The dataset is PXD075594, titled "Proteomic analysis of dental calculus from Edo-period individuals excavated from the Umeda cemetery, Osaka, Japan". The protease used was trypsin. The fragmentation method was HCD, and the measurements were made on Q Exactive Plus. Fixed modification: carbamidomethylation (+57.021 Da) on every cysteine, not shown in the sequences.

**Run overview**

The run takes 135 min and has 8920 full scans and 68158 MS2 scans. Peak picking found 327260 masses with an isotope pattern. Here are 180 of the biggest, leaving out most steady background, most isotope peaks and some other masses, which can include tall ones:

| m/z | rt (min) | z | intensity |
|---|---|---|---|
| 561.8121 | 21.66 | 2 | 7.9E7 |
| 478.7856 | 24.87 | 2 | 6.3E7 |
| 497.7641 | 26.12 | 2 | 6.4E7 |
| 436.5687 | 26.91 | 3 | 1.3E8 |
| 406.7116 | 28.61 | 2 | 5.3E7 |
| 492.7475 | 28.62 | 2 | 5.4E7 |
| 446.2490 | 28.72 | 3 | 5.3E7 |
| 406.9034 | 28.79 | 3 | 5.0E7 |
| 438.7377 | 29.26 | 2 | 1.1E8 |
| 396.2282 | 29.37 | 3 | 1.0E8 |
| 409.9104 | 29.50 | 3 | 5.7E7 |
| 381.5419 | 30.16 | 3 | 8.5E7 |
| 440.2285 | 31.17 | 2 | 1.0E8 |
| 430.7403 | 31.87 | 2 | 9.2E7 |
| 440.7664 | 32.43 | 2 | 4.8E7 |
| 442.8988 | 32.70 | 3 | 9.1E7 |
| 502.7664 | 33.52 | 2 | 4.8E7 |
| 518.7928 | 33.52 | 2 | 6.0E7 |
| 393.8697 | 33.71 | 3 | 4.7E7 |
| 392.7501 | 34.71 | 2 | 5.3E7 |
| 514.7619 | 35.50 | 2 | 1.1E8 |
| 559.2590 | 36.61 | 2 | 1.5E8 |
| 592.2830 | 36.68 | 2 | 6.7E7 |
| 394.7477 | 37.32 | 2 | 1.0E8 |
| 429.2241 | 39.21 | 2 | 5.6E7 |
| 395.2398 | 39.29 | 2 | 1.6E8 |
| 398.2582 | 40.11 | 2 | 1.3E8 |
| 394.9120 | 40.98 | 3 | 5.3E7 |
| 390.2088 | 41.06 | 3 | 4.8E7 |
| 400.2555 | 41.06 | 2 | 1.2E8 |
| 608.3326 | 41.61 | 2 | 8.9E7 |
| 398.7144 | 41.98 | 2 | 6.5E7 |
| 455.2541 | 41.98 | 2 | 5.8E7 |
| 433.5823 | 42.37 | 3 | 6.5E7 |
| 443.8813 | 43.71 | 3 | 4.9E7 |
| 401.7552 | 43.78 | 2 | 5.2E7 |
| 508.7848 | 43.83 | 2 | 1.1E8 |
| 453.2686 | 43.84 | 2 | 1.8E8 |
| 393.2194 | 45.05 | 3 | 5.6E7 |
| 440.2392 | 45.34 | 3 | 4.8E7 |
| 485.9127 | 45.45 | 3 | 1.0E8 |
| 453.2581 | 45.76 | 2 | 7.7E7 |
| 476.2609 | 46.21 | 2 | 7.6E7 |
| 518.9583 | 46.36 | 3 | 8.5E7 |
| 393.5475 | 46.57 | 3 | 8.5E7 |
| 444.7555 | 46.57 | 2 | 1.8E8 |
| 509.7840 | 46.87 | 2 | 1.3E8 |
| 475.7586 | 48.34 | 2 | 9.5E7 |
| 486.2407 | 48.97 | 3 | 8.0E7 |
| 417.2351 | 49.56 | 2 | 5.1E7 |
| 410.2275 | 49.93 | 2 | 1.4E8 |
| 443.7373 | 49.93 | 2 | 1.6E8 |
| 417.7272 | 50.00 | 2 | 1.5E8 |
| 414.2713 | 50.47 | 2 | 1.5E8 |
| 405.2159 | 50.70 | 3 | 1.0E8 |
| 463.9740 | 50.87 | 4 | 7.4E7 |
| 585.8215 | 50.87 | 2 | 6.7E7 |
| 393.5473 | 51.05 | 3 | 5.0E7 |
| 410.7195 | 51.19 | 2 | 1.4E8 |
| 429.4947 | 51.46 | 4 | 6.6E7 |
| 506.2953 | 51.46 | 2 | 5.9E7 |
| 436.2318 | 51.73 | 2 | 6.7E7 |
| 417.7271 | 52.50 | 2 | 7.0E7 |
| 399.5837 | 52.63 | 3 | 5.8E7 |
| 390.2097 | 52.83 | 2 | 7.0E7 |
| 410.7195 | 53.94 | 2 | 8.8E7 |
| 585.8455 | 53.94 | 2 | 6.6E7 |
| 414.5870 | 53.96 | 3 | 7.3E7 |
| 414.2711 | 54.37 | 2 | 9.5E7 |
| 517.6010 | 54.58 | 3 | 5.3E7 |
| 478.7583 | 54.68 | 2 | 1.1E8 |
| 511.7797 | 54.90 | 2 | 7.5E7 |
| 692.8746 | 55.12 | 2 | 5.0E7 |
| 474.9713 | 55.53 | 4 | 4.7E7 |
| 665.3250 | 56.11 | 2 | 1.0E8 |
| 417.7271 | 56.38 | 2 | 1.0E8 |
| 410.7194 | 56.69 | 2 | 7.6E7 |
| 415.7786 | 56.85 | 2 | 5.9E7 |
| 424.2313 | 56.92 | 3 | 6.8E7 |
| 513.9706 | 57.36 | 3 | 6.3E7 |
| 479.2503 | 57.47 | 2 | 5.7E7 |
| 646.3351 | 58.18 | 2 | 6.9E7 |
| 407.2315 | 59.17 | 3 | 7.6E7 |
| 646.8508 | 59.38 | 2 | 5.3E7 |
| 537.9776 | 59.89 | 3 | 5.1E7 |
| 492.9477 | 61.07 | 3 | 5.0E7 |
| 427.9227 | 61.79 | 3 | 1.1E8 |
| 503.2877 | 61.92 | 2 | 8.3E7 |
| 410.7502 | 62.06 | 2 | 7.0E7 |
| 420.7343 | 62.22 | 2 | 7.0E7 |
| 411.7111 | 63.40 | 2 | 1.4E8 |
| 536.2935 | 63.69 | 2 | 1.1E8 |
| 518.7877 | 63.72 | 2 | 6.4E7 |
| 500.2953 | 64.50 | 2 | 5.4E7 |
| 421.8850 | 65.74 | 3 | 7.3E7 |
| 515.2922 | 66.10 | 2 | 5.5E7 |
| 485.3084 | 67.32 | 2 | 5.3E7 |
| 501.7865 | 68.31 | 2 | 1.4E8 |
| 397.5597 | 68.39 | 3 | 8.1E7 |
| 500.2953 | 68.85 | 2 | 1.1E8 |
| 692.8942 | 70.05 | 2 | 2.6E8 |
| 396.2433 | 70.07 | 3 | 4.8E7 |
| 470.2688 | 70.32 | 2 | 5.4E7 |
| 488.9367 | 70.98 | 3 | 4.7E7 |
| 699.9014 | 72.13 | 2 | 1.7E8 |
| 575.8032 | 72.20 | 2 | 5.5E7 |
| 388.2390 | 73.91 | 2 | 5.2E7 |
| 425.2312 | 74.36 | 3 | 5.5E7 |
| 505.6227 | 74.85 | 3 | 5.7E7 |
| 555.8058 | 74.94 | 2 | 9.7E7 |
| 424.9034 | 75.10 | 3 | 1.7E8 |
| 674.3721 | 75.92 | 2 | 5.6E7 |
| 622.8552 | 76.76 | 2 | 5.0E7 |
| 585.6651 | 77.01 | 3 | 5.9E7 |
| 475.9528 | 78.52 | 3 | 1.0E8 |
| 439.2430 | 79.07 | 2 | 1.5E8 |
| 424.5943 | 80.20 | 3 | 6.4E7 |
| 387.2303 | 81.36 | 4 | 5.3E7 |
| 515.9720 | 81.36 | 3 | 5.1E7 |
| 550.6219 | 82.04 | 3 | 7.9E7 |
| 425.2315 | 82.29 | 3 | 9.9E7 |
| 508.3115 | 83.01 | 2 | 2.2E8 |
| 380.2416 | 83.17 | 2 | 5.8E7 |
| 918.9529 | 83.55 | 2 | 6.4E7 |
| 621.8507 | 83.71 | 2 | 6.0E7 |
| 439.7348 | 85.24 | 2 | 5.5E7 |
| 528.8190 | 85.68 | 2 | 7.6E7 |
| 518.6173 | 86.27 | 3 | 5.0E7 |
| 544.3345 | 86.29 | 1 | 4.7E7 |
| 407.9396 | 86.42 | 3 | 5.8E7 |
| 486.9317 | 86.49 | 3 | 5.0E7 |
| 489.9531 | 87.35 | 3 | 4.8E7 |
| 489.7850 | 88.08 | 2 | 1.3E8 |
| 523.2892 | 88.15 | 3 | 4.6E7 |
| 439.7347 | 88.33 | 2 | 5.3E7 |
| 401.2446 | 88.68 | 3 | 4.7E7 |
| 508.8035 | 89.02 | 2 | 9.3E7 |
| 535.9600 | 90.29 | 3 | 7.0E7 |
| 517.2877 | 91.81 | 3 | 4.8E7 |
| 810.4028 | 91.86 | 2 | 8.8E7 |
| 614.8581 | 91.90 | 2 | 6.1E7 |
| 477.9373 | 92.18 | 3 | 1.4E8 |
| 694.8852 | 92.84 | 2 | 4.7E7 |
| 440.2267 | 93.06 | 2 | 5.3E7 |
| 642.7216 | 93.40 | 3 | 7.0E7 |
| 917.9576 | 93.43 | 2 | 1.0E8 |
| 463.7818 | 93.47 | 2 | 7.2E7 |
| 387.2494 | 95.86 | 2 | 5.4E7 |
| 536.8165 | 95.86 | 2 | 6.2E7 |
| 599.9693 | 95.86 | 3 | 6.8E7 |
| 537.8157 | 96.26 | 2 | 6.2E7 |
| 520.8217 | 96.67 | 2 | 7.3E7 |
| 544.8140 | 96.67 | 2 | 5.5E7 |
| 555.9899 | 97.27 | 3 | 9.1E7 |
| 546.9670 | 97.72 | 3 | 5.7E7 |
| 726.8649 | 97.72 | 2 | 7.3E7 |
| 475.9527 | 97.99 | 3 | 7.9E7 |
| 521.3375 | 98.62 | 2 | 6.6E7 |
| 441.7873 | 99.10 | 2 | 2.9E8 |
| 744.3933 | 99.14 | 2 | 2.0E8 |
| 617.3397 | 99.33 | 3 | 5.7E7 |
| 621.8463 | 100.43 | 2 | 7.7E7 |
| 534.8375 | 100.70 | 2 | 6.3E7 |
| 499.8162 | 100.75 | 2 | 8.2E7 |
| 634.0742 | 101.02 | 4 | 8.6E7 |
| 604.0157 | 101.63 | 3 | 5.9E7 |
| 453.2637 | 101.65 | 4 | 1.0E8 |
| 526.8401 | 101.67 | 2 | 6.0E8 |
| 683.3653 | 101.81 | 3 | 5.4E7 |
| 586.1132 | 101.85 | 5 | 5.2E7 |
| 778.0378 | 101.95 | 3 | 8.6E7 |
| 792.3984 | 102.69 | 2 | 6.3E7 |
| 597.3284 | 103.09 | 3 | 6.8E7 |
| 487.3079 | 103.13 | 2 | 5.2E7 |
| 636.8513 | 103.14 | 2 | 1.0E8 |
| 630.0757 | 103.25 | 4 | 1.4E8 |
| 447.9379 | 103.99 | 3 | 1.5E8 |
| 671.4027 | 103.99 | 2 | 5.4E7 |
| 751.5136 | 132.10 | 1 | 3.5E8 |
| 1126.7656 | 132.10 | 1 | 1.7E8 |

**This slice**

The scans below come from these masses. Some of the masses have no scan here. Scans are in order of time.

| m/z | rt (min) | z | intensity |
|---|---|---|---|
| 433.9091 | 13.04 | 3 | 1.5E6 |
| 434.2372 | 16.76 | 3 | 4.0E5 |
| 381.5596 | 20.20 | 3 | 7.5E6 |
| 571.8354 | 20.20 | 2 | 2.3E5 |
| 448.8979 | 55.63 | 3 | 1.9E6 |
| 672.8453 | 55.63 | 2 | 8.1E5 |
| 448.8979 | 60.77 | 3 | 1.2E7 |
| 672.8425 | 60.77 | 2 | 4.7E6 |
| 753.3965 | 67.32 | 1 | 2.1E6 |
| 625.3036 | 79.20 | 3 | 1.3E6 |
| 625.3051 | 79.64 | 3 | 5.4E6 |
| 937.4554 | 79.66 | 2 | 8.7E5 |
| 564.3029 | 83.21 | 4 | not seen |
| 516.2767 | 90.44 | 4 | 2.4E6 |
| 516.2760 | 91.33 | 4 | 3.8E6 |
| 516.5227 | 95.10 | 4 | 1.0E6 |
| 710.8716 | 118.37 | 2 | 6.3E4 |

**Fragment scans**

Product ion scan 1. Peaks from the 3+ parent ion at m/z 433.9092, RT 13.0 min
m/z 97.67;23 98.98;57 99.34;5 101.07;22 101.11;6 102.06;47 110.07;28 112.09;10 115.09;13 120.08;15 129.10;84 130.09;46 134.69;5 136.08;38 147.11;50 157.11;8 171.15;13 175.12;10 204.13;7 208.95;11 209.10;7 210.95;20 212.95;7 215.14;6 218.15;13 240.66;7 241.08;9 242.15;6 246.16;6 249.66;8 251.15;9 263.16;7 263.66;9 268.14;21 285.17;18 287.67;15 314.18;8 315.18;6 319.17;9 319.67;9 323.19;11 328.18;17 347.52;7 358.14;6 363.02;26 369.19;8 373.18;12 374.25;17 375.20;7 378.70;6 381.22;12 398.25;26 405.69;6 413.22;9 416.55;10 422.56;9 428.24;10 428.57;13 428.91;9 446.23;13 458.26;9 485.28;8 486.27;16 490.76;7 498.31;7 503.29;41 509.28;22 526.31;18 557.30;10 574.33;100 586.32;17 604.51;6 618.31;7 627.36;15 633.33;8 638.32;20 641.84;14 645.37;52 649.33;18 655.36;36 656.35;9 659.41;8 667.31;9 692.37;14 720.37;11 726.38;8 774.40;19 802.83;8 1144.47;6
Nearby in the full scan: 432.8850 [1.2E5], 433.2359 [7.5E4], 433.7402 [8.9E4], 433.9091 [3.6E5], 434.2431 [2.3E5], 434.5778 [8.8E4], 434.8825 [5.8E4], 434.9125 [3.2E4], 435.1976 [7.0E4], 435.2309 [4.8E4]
Call: QRLQEAAERAK [almost certain, 99%]
Ions assigned:
mz,ion
101.07,a1
101.11,immonium K
102.06,immonium E
112.09,immonium R-NH3
129.10,y1-H2O
130.09,y1-NH3
147.11,y1
218.15,y2
242.15,internal LQ
263.66,b4^2+
268.14,b2-NH3
285.17,b2
287.67,y5^2+
314.18,y6-H2O^2+
319.17,b5-H2O^2+
319.67,b5-NH3^2+
323.19,y6^2+
328.18,b5^2+
374.25,y3
378.70,y7-H2O^2+
381.22,b3-NH3
398.25,b3
428.24,parent-NH3^3+
485.28,y4-H2O
486.27,y4-NH3
498.31,a4
503.29,y4
509.28,b4-NH3
526.31,b4
557.30,y5-NH3
574.33,y5
627.36,y6-H2O
638.32,b5-NH3
645.37,y6
655.36,b5
726.38,b6
774.40,y7

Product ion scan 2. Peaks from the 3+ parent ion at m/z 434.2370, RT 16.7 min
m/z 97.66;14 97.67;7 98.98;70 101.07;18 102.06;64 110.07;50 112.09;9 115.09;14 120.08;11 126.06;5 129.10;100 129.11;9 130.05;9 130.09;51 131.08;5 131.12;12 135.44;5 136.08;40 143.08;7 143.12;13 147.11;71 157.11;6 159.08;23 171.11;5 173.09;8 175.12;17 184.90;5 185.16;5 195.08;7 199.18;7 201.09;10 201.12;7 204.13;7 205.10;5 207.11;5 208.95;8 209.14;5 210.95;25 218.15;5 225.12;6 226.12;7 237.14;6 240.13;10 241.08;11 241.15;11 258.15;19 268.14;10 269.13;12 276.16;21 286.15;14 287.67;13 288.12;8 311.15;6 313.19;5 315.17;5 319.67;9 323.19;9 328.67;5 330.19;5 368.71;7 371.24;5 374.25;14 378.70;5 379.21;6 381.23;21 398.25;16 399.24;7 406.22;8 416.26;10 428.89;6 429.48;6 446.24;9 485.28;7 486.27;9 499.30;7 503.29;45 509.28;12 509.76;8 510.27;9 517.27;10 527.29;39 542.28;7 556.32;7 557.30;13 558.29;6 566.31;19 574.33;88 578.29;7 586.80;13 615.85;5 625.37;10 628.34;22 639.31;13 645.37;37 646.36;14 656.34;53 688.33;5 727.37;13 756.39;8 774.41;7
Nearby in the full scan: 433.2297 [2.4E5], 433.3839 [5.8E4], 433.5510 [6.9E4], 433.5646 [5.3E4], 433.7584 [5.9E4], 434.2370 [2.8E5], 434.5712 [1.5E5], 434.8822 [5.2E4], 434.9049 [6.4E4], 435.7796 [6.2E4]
Compared with scan 1, the neutral mass is about 0.98 Da heavier. The peaks in common include scan 1's y2, y3, y4, y5, y5^2+, y6, y6^2+ and y7. Shifted by that mass, divided by the ion's charge: scan 1's b2 to 286.15, b4 to 527.29, b5 to 656.34, b5^2+ to 328.67, b6 to 727.37.
Call: Q[Deamidated]RLQEAAERAK [almost certain, 98%]
Ions assigned:
mz,ion
101.07,immonium Q
102.06,a1
112.09,immonium R-NH3
115.09,internal AA-CO
129.10,y1-H2O
130.09,y1-NH3
143.08,internal AA
147.11,y1
173.09,internal EA-CO
201.09,internal EA
201.12,y2-NH3
218.15,y2
268.14,b2-H2O
269.13,b2-NH3
286.15,b2
287.67,y5^2+
319.67,b5-H2O^2+
323.19,y6^2+
328.67,b5^2+
371.24,a3
374.25,y3
378.70,y7-H2O^2+
381.23,b3-H2O
398.25,internal RLQ
485.28,y4-H2O
499.30,a4
503.29,y4
509.28,b4-H2O
510.27,b4-NH3
527.29,b4
542.28,b9^2+
556.32,y5-H2O
557.30,y5-NH3
574.33,y5
628.34,y6-NH3
639.31,b5-NH3
645.37,y6
656.34,b5
727.37,b6
756.39,y7-H2O
774.41,y7

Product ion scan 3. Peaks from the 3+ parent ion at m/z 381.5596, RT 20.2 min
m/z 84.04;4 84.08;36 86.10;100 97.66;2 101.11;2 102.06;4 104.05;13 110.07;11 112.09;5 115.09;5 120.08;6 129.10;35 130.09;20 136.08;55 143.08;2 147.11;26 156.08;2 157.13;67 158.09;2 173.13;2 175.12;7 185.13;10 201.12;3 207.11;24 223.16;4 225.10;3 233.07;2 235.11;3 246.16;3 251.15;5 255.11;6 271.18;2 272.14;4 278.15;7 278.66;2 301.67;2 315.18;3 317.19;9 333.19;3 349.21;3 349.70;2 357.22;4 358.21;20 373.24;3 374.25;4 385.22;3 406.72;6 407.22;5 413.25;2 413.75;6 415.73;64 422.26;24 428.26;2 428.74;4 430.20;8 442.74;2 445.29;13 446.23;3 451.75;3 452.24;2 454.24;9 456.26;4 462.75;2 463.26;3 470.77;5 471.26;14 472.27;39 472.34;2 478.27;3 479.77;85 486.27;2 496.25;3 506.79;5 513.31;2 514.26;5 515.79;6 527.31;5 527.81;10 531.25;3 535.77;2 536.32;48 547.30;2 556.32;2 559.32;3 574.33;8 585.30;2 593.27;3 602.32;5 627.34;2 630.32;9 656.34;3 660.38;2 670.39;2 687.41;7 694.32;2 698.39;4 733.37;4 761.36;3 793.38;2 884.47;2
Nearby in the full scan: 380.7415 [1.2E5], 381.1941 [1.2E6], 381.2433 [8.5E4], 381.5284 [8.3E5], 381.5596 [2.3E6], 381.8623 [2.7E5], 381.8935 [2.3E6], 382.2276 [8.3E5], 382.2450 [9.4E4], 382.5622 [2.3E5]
Call: ALDRIEAARK [almost certain, 99%]
Ions assigned:
mz,ion
84.04,immonium E-H2O
84.08,immonium K-NH3
86.10,immonium L/I
101.11,immonium K
102.06,immonium E
112.09,immonium R-NH3
115.09,internal AA-CO
129.10,y1-H2O
130.09,y1-NH3
143.08,internal AA
147.11,y1
157.13,a2
185.13,b2
272.14,internal DR
278.66,y5-H2O^2+
357.22,y3-NH3
374.25,y3
385.22,b7^2+
413.25,y7-H2O^2+
413.75,y7-NH3^2+
422.26,y7^2+
428.26,y4-NH3
445.29,y4
456.26,b4
470.77,y8-H2O^2+
471.26,y8-NH3^2+
479.77,y8^2+
514.26,internal DRIE
527.31,y9-H2O^2+
527.81,y9-NH3^2+
536.32,y9^2+
556.32,y5-H2O
574.33,y5
670.39,y6-NH3
687.41,y6
698.39,b6

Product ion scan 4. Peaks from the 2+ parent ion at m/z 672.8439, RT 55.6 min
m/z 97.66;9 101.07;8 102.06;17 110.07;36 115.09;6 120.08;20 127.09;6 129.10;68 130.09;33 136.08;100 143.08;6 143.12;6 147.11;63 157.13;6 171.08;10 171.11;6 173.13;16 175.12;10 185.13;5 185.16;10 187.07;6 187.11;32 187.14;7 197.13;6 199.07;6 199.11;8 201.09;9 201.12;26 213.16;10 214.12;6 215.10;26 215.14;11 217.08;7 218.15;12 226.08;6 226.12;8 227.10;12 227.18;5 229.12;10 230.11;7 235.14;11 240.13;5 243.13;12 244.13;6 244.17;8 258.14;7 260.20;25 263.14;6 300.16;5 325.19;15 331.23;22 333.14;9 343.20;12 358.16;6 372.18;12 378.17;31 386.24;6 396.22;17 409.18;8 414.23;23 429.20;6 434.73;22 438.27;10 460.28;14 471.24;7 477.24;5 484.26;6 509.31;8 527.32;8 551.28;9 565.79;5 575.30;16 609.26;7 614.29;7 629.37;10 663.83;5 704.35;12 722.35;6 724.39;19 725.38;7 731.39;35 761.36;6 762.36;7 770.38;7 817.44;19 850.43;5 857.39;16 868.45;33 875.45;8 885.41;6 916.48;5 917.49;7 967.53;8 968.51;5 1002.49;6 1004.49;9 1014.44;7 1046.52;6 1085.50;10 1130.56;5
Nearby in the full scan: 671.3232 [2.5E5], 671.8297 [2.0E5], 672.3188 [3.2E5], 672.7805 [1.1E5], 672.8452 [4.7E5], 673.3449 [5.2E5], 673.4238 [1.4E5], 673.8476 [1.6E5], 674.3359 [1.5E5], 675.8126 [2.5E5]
Call: DVYVHGVDEALK [almost certain, 99%]
Ions assigned:
mz,ion
102.06,immonium E
110.07,immonium H
129.10,y1-H2O
130.09,y1-NH3
136.08,immonium Y
147.11,y1
157.13,internal AL-CO
185.13,internal AL
187.11,a2
201.09,internal EA
215.10,b2
235.14,internal VY-CO
260.20,y2
263.14,internal VY
331.23,y3
378.17,b3
409.18,internal HGVD
429.20,internal DEAL
434.73,y8^2+
460.28,y4
477.24,b4
484.26,y9^2+
565.79,y10^2+
575.30,y5
614.29,b5
731.39,y7
770.38,b7
850.43,y8-H2O
868.45,y8
885.41,b8
967.53,y9
1014.44,b9
1085.50,b10

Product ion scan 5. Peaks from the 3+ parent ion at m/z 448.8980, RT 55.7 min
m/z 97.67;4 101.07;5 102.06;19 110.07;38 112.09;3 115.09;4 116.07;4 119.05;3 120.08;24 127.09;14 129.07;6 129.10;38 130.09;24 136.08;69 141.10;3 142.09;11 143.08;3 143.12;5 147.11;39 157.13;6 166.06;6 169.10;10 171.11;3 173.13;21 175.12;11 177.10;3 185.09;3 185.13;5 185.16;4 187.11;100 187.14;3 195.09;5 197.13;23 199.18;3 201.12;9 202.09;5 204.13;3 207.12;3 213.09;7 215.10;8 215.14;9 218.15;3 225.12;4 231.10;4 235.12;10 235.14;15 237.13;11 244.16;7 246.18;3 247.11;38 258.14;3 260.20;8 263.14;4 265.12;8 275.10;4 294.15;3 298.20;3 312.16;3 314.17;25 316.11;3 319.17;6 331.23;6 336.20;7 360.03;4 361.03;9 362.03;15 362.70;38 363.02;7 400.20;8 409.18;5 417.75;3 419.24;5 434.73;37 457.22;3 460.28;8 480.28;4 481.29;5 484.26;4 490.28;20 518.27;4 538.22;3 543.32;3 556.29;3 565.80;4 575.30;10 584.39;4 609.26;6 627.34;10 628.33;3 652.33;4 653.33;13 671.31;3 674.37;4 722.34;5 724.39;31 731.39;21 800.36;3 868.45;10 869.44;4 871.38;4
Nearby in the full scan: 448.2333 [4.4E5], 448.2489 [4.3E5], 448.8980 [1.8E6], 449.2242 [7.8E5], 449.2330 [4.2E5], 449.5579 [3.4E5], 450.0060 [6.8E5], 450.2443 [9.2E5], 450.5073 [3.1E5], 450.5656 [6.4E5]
Same neutral mass as scan 4, in a different charge state and at about the same time. Recurring here: scan 4's y3, y4, y5, y7, y8, y8^2+, y9^2+ and y10^2+.
Call: DVYVHGVDEALK [almost certain, 99%]
Ions assigned:
mz,ion
102.06,immonium E
110.07,immonium H
129.10,y1-H2O
130.09,y1-NH3
136.08,immonium Y
147.11,y1
187.11,a2
215.10,b2
260.20,y2
294.15,internal VHG
314.17,internal EAL
316.11,internal DEA
331.23,y3
400.20,internal YVH
409.18,internal HGVD
434.73,y8^2+
457.22,internal YVHG
460.28,y4
484.26,y9^2+
565.80,y10^2+
575.30,y5
671.31,b6
674.37,y6
731.39,y7
868.45,y8

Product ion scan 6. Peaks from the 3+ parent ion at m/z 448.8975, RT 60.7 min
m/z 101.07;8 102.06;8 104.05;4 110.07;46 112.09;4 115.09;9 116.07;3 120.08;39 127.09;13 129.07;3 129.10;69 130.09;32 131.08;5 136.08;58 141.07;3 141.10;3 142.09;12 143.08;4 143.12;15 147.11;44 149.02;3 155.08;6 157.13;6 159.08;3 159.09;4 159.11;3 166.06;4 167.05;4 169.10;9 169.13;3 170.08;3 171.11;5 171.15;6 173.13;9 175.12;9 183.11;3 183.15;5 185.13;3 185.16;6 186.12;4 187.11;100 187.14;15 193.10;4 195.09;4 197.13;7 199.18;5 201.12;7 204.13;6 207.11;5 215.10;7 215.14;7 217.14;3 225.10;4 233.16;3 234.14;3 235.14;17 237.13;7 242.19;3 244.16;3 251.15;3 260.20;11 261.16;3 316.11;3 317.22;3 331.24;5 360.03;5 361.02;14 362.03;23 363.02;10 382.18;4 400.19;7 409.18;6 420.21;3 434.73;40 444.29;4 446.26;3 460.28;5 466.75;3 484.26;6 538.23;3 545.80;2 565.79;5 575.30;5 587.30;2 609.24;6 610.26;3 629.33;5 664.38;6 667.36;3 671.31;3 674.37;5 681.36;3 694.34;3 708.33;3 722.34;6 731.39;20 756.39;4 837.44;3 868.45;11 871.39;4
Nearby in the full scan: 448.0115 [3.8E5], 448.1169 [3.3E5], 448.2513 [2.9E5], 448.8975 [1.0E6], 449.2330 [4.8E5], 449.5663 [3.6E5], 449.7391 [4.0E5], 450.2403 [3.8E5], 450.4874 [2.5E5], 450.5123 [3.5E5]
Same precursor as scan 5, but 5 min later. Shared peaks include scan 5's y4, y5, y6, y7, y8, y8^2+, y9^2+ and y10^2+.
Call: DVYVHGVDEALK [almost certain, 99%]
Ions assigned:
mz,ion
102.06,immonium E
110.07,immonium H
129.10,y1-H2O
130.09,y1-NH3
136.08,immonium Y
147.11,y1
157.13,internal AL-CO
185.13,internal AL
187.11,a2
195.09,internal HG
215.10,b2
237.13,internal VH
242.19,y2-H2O
260.20,y2
316.11,internal DEA
331.24,y3
400.19,internal YVH
409.18,internal HGVD
434.73,y8^2+
460.28,y4
484.26,y9^2+
565.79,y10^2+
575.30,y5
671.31,b6
674.37,y6
731.39,y7
868.45,y8

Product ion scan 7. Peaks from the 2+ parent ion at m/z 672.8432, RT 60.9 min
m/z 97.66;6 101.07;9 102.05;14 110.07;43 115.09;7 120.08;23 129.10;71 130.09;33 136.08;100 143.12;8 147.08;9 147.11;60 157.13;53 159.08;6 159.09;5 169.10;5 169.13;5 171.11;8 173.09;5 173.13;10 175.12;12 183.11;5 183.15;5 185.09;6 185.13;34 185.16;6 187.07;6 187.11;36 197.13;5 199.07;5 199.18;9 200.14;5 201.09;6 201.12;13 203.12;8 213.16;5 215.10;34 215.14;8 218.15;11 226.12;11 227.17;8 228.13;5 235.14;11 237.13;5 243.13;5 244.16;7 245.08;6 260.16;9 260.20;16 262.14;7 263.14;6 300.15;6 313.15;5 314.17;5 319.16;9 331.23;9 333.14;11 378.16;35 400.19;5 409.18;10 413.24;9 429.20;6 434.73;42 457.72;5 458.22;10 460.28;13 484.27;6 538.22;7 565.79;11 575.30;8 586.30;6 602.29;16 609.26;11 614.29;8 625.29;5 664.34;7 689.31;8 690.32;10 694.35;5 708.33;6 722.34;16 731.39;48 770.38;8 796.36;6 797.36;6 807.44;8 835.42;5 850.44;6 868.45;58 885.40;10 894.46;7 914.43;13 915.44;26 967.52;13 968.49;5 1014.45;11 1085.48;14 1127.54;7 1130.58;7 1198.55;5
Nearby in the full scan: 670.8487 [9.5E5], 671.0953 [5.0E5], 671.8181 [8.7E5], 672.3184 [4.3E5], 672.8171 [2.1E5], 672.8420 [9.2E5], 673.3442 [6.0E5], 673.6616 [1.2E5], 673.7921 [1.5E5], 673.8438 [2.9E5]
The same neutral mass as scan 5, in a different charge state, but 5 min later. The peaks in common include that scan's y3, y4, y5, y7, y8, y8^2+, y9^2+ and y10^2+.
Call: DVYVHGVDEALK [almost certain, 99%]
Ions assigned:
mz,ion
102.05,immonium E
110.07,immonium H
129.10,y1-H2O
130.09,y1-NH3
136.08,immonium Y
147.11,y1
157.13,internal AL-CO
173.09,internal EA-CO
185.13,internal AL
187.11,a2
201.09,internal EA
215.10,b2
235.14,internal VY-CO
237.13,internal VH
245.08,internal DE
260.20,y2
263.14,internal VY
314.17,internal EAL
331.23,y3
378.16,b3
400.19,internal YVH
409.18,internal HGVD
429.20,internal DEAL
434.73,y8^2+
460.28,y4
484.27,y9^2+
565.79,y10^2+
575.30,y5
586.30,a5
614.29,b5
731.39,y7
770.38,b7
850.44,y8-H2O
868.45,y8
885.40,b8
967.52,y9
1014.45,b9
1085.48,b10
1130.58,y10

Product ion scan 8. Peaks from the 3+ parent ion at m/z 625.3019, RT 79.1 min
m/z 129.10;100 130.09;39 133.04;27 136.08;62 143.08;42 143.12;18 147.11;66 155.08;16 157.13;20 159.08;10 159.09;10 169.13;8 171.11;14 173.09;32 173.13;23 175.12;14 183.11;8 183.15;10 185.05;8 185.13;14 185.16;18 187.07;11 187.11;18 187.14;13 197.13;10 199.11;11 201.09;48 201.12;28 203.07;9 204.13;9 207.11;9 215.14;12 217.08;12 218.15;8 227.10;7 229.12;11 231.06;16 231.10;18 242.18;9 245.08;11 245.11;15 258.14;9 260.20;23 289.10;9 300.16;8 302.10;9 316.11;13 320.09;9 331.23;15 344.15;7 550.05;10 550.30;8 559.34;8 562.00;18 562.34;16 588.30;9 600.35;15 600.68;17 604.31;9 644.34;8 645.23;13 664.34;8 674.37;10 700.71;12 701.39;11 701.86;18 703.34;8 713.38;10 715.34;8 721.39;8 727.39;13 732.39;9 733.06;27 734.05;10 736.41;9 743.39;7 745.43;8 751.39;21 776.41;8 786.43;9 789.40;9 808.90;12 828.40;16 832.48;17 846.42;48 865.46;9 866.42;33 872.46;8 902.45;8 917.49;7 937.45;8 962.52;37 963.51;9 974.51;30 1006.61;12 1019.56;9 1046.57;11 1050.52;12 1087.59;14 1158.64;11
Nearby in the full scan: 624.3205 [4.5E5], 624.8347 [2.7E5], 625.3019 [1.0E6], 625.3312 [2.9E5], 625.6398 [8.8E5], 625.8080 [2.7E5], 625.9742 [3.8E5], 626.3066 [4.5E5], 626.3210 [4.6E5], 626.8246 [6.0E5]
Call: AADDVDEALKGDDIDAIK [highly likely, 90%]
Ions assigned:
mz,ion
129.10,y1-H2O
130.09,y1-NH3
143.08,b2
147.11,y1
242.18,y2-H2O
260.20,y2
300.16,internal IDA
302.10,internal ADD
316.11,internal DEA
331.23,y3
559.34,y5
644.34,y12^2+
674.37,y6
701.86,y13^2+
751.39,y14^2+
789.40,y7
808.90,y15^2+
846.42,y8
866.42,y16^2+
937.45,parent^2+
974.51,y9
1087.59,y10
1158.64,y11

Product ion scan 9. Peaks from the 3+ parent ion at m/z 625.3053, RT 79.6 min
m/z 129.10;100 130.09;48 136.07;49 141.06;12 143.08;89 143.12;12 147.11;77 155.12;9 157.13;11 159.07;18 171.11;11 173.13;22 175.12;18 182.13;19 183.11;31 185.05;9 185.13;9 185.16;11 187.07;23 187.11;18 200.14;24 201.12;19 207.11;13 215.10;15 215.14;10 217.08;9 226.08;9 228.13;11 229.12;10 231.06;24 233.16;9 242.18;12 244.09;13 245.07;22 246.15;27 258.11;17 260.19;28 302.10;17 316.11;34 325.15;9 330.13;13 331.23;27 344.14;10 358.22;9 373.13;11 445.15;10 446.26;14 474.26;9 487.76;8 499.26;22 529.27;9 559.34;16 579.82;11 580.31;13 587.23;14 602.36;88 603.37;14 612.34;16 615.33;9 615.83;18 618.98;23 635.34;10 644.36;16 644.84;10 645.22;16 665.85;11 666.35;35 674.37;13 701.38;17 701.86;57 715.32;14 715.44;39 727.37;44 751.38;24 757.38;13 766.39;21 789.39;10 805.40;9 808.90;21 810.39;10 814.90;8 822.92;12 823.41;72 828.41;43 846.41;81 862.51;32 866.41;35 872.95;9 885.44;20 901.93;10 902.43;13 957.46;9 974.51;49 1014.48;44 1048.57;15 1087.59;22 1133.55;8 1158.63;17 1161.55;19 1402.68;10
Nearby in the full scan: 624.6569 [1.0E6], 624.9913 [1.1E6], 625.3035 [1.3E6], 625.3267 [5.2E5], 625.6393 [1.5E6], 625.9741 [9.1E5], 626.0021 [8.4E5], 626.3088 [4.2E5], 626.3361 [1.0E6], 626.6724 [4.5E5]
Same precursor as scan 8 and at about the same time. The peaks in common include that scan's y7, y8, y9, y10, y11, y14^2+, y15^2+ and y16^2+.
Call: AADDVDEALKGDDIDAIK [almost certain, 99%]
Ions assigned:
mz,ion
129.10,y1-H2O
130.09,y1-NH3
143.08,b2
147.11,y1
242.18,y2-H2O
258.11,b3
260.19,y2
302.10,internal ADD
316.11,internal DEA
330.13,internal DDV
331.23,y3
344.14,internal VDE
373.13,b4
445.15,internal DDVD
446.26,y4
487.76,y9^2+
559.34,y5
579.82,y11^2+
580.31,y11^2+ 13C
587.23,b6
635.34,y12-H2O^2+
674.37,y6
751.38,y14^2+
789.39,y7
808.90,y15^2+
828.41,y8-H2O
846.41,y8
866.41,y16^2+
901.93,y17^2+
902.43,y17^2+ 13C
974.51,y9
1087.59,y10
1158.63,y11

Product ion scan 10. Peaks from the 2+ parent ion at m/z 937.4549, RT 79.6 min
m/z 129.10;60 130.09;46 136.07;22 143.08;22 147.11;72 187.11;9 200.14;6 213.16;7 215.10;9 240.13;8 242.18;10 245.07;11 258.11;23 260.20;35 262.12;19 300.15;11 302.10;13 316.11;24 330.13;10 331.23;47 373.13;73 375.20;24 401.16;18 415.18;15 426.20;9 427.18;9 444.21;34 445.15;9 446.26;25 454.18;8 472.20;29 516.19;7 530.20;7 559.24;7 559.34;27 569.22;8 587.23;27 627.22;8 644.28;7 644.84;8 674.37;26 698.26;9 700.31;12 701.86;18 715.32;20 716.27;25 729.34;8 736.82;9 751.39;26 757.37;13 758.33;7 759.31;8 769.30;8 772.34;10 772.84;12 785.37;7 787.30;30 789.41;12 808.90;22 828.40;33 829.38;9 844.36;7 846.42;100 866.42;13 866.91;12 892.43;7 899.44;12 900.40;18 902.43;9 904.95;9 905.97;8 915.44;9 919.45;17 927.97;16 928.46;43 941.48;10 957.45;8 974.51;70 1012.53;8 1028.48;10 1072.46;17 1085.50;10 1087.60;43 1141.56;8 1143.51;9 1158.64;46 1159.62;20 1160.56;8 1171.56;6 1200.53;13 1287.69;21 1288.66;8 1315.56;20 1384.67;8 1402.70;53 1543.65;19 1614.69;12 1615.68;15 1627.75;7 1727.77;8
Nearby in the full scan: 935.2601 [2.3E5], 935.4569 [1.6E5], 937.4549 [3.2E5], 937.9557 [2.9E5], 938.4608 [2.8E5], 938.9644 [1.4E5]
Same neutral mass as scan 9, at another charge and at about the same time. Recurring here: that scan's y7, y8, y9, y10, y11, y14^2+, y15^2+ and y16^2+.
Call: AADDVDEALKGDDIDAIK [almost certain, 99%]
Ions assigned:
mz,ion
129.10,y1-H2O
130.09,y1-NH3
143.08,b2
147.11,y1
187.11,internal DV-CO
215.10,internal DV
242.18,y2-H2O
245.07,internal DE
258.11,b3
260.20,y2
300.15,internal IDA
302.10,internal ADD
316.11,internal DEA
330.13,internal DDV
331.23,y3
373.13,b4
401.16,internal ADDV
415.18,internal VDEA
444.21,a5
445.15,internal DDVD
446.26,y4
454.18,b5-H2O
472.20,b5
559.34,y5
569.22,b6-H2O
587.23,b6
674.37,y6
698.26,b7-H2O
701.86,y13^2+
716.27,b7
751.39,y14^2+
759.31,a8
769.30,b8-H2O
772.34,b15^2+
772.84,b15^2+ 13C
787.30,b8
789.41,y7
808.90,y15^2+
828.40,y8-H2O
829.38,y8-NH3
846.42,y8
866.42,y16^2+
900.40,b9
928.46,parent-H2O^2+
974.51,y9
1028.48,b10
1085.50,b11
1087.60,y10
1158.64,y11
1200.53,b12
1287.69,y12
1315.56,b13
1384.67,y13-H2O
1402.70,y13
1543.65,b15
1614.69,b16
1615.68,b16 13C
1727.77,b17

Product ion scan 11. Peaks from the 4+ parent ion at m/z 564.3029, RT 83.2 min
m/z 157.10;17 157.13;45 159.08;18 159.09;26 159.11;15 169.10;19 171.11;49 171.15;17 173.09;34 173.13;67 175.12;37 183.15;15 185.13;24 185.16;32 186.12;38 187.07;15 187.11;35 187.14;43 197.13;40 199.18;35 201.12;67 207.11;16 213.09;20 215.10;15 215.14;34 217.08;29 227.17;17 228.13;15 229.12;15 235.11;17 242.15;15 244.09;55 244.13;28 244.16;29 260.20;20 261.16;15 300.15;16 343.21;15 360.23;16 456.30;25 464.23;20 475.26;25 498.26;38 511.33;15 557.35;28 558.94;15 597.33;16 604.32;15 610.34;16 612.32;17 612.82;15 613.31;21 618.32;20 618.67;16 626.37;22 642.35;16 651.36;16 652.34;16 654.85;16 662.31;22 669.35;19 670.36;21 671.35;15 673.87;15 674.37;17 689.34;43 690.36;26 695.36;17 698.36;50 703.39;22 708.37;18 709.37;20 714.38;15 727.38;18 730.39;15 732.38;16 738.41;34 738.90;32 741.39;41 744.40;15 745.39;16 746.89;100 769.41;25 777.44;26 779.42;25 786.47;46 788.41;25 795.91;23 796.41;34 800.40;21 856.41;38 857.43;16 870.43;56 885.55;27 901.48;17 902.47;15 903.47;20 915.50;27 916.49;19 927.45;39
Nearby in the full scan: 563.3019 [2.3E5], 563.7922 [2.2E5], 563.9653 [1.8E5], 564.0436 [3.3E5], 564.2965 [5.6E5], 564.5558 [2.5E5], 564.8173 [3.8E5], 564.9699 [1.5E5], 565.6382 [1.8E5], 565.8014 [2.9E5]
Call: LRAGIDN[Deamidated]EITAAVADASHELGK at M+2 [less likely, 30%]; alternatively RSVITPDFLGHTFAVHDGRK at M+1 [less likely, 25%]; alternatively LRAGIDNEITAAVADASHELGK at M+3 [less likely, 20%]; alternatively something unlisted [less likely, 25%]
Ions assigned (first sequence):
mz,ion
159.11,y3^2+
186.12,y2-H2O
187.11,y2-NH3
464.23,y9^2+
511.33,b5
626.37,b6
652.34,y6-H2O
654.85,b13-NH3^2+
670.36,y6
690.36,b14-NH3^2+
741.39,b7
856.41,y8
870.43,b8
927.45,y9

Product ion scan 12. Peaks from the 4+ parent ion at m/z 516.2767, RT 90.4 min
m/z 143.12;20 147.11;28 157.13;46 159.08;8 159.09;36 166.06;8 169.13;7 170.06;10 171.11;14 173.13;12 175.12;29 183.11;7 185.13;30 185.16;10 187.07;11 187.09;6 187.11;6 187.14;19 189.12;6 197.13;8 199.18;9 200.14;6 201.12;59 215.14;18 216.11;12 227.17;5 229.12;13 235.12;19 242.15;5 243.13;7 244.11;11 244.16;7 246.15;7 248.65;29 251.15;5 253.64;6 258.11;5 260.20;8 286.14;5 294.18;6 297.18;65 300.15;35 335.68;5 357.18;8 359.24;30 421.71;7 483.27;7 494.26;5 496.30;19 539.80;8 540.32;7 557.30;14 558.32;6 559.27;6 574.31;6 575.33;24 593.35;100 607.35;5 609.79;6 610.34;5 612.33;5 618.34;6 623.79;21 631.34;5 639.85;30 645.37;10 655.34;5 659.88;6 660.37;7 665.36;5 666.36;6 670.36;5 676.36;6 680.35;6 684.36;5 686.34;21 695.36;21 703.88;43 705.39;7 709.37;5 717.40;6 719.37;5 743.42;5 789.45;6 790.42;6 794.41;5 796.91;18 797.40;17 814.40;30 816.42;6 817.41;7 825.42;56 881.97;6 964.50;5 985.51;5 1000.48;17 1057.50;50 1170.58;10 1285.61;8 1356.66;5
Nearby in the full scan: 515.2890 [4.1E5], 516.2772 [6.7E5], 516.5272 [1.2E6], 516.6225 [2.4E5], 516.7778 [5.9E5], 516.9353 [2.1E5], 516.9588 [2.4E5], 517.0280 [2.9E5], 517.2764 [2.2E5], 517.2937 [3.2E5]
Call: LADLGWQEALTRDPHLAR [almost certain, 99%]
Ions assigned:
mz,ion
143.12,internal LG-CO
157.13,a2
159.08,internal AD-CO
159.09,immonium W
171.11,internal LG
175.12,y1
185.13,b2
187.07,internal AD
187.14,internal LT-CO
197.13,internal LT-H2O
201.12,internal DL-CO
215.14,internal LT
216.11,internal GW-CO
229.12,internal DL
235.12,internal PH
244.11,internal GW
246.15,y2
248.65,y4^2+
251.15,internal HL
258.11,internal QE
286.14,internal DLG
297.18,y5^2+
300.15,b3
357.18,internal ADLG
359.24,y3
483.27,y8^2+
496.30,y4
539.80,y9^2+
575.33,y10^2+
593.35,y5
639.85,y11^2+
695.36,y12-NH3^2+
703.88,y12^2+
796.91,y13^2+
816.42,y14-H2O^2+
825.42,y14^2+
881.97,y15^2+

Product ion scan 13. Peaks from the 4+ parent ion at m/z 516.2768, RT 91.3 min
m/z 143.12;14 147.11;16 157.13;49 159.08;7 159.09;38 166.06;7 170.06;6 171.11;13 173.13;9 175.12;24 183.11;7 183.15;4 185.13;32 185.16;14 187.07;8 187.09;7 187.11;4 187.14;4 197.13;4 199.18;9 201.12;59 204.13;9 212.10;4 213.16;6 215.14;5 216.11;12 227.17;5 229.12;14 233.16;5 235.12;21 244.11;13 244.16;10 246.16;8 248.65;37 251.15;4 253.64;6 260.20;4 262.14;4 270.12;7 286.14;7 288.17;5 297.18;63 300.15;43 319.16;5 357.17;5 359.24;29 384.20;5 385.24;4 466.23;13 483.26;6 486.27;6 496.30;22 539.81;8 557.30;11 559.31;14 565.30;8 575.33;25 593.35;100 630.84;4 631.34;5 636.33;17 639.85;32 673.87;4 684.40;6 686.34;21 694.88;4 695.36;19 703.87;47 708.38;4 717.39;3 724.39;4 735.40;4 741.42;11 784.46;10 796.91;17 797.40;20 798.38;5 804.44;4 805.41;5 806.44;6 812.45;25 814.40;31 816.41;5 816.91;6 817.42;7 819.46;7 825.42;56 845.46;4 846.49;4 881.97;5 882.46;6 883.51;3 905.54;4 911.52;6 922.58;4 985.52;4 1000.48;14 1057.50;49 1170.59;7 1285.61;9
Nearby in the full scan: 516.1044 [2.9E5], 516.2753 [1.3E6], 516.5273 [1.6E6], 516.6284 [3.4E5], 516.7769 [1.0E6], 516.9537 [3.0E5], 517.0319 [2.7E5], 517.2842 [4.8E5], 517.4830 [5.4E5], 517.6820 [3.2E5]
Same precursor as scan 12. Recurring here: that scan's y8^2+, y9^2+, y10^2+, y11^2+, y12^2+, y13^2+, y14^2+ and y15^2+.
Call: LADLGWQEALTRDPHLAR [almost certain, 99%]
Ions assigned:
mz,ion
143.12,internal LG-CO
157.13,a2
159.08,internal AD-CO
159.09,immonium W
171.11,internal LG
175.12,y1
185.13,b2
187.07,internal AD
187.14,internal LT-CO
197.13,internal LT-H2O
201.12,internal DL-CO
215.14,internal LT
216.11,internal GW-CO
229.12,internal DL
235.12,internal PH
244.11,internal GW
246.16,y2
248.65,y4^2+
251.15,internal HL
286.14,internal DLG
297.18,y5^2+
300.15,b3
357.17,internal ADLG
359.24,y3
483.26,y8^2+
486.27,internal LTRD
496.30,y4
539.81,y9^2+
575.33,y10^2+
593.35,y5
630.84,y11-H2O^2+
631.34,y11-H2O^2+ 13C
639.85,y11^2+
694.88,y12-H2O^2+
695.36,y12-NH3^2+
703.87,y12^2+
708.38,y6
796.91,y13^2+
816.41,y14-H2O^2+
816.91,y14-NH3^2+
817.42,y14-NH3^2+ 13C
825.42,y14^2+
881.97,y15^2+

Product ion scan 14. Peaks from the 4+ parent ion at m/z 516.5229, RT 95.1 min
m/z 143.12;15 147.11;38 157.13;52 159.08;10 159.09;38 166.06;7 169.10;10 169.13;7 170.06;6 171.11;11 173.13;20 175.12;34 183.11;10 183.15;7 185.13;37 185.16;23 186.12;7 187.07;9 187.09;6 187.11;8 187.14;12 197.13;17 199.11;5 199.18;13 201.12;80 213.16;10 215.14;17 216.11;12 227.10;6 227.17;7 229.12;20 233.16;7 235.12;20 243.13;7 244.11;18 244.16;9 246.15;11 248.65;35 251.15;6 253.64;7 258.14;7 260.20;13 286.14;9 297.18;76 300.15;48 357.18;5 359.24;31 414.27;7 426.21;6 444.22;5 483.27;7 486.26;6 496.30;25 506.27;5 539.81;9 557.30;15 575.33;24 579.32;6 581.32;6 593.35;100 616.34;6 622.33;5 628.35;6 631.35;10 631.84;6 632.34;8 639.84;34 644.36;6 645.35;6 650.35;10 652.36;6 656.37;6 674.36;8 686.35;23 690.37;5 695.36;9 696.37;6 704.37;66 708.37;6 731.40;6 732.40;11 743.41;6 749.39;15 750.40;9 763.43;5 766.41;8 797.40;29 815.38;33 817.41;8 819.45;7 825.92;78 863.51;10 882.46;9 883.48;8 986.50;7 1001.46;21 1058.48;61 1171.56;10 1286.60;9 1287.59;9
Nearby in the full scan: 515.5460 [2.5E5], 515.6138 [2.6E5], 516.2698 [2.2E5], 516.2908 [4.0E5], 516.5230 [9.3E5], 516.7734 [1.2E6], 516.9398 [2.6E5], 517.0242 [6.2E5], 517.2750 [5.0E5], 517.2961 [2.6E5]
Against scan 13, the neutral mass is about 0.98 Da heavier. Recurring here: that scan's y4^2+, y5, y5^2+, y6, y8^2+, y9^2+, y10^2+ and y11^2+. Shifted by that mass, divided by the ion's charge: scan 13's y12^2+ to 704.37, y13^2+ to 797.40, y14^2+ to 825.92, y15^2+ to 882.46.
Call: LADLGWQ[Deamidated]EALTRDPHLAR [almost certain, 99%]
Ions assigned:
mz,ion
143.12,internal LG-CO
157.13,a2
159.08,internal AD-CO
159.09,immonium W
171.11,internal LG
175.12,y1
185.13,b2
187.07,internal AD
187.14,internal LT-CO
197.13,internal LT-H2O
201.12,internal DL-CO
215.14,internal LT
216.11,internal GW-CO
229.12,internal DL
235.12,internal PH
244.11,internal GW
246.15,y2
248.65,y4^2+
251.15,internal HL
286.14,internal DLG
297.18,y5^2+
300.15,b3
357.18,internal ADLG
359.24,y3
483.27,y8^2+
486.26,internal LTRD
496.30,y4
539.81,y9^2+
575.33,y10^2+
593.35,y5
639.84,y11^2+
690.37,y6-H2O
695.36,y12-H2O^2+
704.37,y12^2+
708.37,y6
797.40,y13^2+
817.41,y14-NH3^2+
825.92,y14^2+
882.46,y15^2+

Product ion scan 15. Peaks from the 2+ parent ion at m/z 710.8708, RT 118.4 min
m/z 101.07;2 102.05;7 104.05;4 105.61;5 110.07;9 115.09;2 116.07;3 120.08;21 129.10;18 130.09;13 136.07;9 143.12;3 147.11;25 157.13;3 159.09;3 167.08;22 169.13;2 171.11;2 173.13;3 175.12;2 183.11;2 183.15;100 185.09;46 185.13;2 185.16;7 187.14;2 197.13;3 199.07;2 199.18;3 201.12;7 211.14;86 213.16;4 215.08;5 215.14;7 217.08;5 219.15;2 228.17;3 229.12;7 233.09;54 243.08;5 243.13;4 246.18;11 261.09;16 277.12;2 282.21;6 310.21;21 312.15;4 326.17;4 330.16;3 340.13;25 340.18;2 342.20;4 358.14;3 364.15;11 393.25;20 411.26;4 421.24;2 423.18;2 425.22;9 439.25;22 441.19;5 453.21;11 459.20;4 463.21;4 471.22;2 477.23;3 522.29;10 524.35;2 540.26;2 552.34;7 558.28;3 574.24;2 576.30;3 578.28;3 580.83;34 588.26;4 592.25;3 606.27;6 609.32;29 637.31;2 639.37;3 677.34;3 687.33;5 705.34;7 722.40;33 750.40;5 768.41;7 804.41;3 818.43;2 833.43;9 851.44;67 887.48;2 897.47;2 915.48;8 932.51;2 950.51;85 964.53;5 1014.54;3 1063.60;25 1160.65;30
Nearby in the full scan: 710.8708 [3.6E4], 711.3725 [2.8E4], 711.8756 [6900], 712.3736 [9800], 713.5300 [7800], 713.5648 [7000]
Call: EMPLVELSEFVK [almost certain, 99%]
Ions assigned:
mz,ion
102.05,a1
104.05,immonium M
120.08,immonium F
129.10,y1-H2O
130.09,y1-NH3
147.11,y1
173.13,internal LS-CO
183.15,internal PL-CO
185.16,internal LV-CO
199.07,internal SE-H2O
201.12,internal LS
211.14,internal PL
213.16,internal LV
215.14,internal EL-CO
217.08,internal SE
228.17,y2-H2O
229.12,internal VE
233.09,a2
243.08,b2-H2O
243.13,internal EL
246.18,y2
261.09,b2
277.12,internal EF
310.21,internal PLV
312.15,internal ELS-H2O
330.16,internal ELS
340.13,b3-H2O
342.20,internal LVE
358.14,b3
364.15,internal SEF
393.25,y3
439.25,internal PLVE
453.21,b4-H2O
459.20,internal ELSE
463.21,internal SEFV
471.22,b4
477.23,internal LSEF
522.29,y4
580.83,y10^2+
609.32,y5
639.37,internal PLVELS
722.40,y6
833.43,y7-H2O
851.44,y7
932.51,y8-H2O
950.51,y8
1063.60,y9
1160.65,y10

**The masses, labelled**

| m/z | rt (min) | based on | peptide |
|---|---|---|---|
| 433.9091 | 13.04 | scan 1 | QRLQEAAERAK |
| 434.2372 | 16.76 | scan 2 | Q[Deamidated]RLQEAAERAK |
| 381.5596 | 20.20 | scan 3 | ALDRIEAARK |
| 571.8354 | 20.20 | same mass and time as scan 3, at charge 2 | ALDRIEAARK |
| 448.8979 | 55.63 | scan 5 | DVYVHGVDEALK |
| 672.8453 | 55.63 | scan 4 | DVYVHGVDEALK |
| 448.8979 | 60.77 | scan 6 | DVYVHGVDEALK |
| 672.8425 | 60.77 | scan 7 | DVYVHGVDEALK |
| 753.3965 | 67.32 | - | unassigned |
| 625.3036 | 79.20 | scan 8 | AADDVDEALKGDDIDAIK |
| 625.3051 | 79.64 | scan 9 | AADDVDEALKGDDIDAIK |
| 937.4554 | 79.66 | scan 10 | AADDVDEALKGDDIDAIK |
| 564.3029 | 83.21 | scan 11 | LRAGIDN[Deamidated]EITAAVADASHELGK at M+2 (only a guess) |
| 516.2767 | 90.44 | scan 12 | LADLGWQEALTRDPHLAR |
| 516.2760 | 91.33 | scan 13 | LADLGWQEALTRDPHLAR |
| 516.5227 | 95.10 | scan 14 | LADLGWQ[Deamidated]EALTRDPHLAR |
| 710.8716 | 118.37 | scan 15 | EMPLVELSEFVK |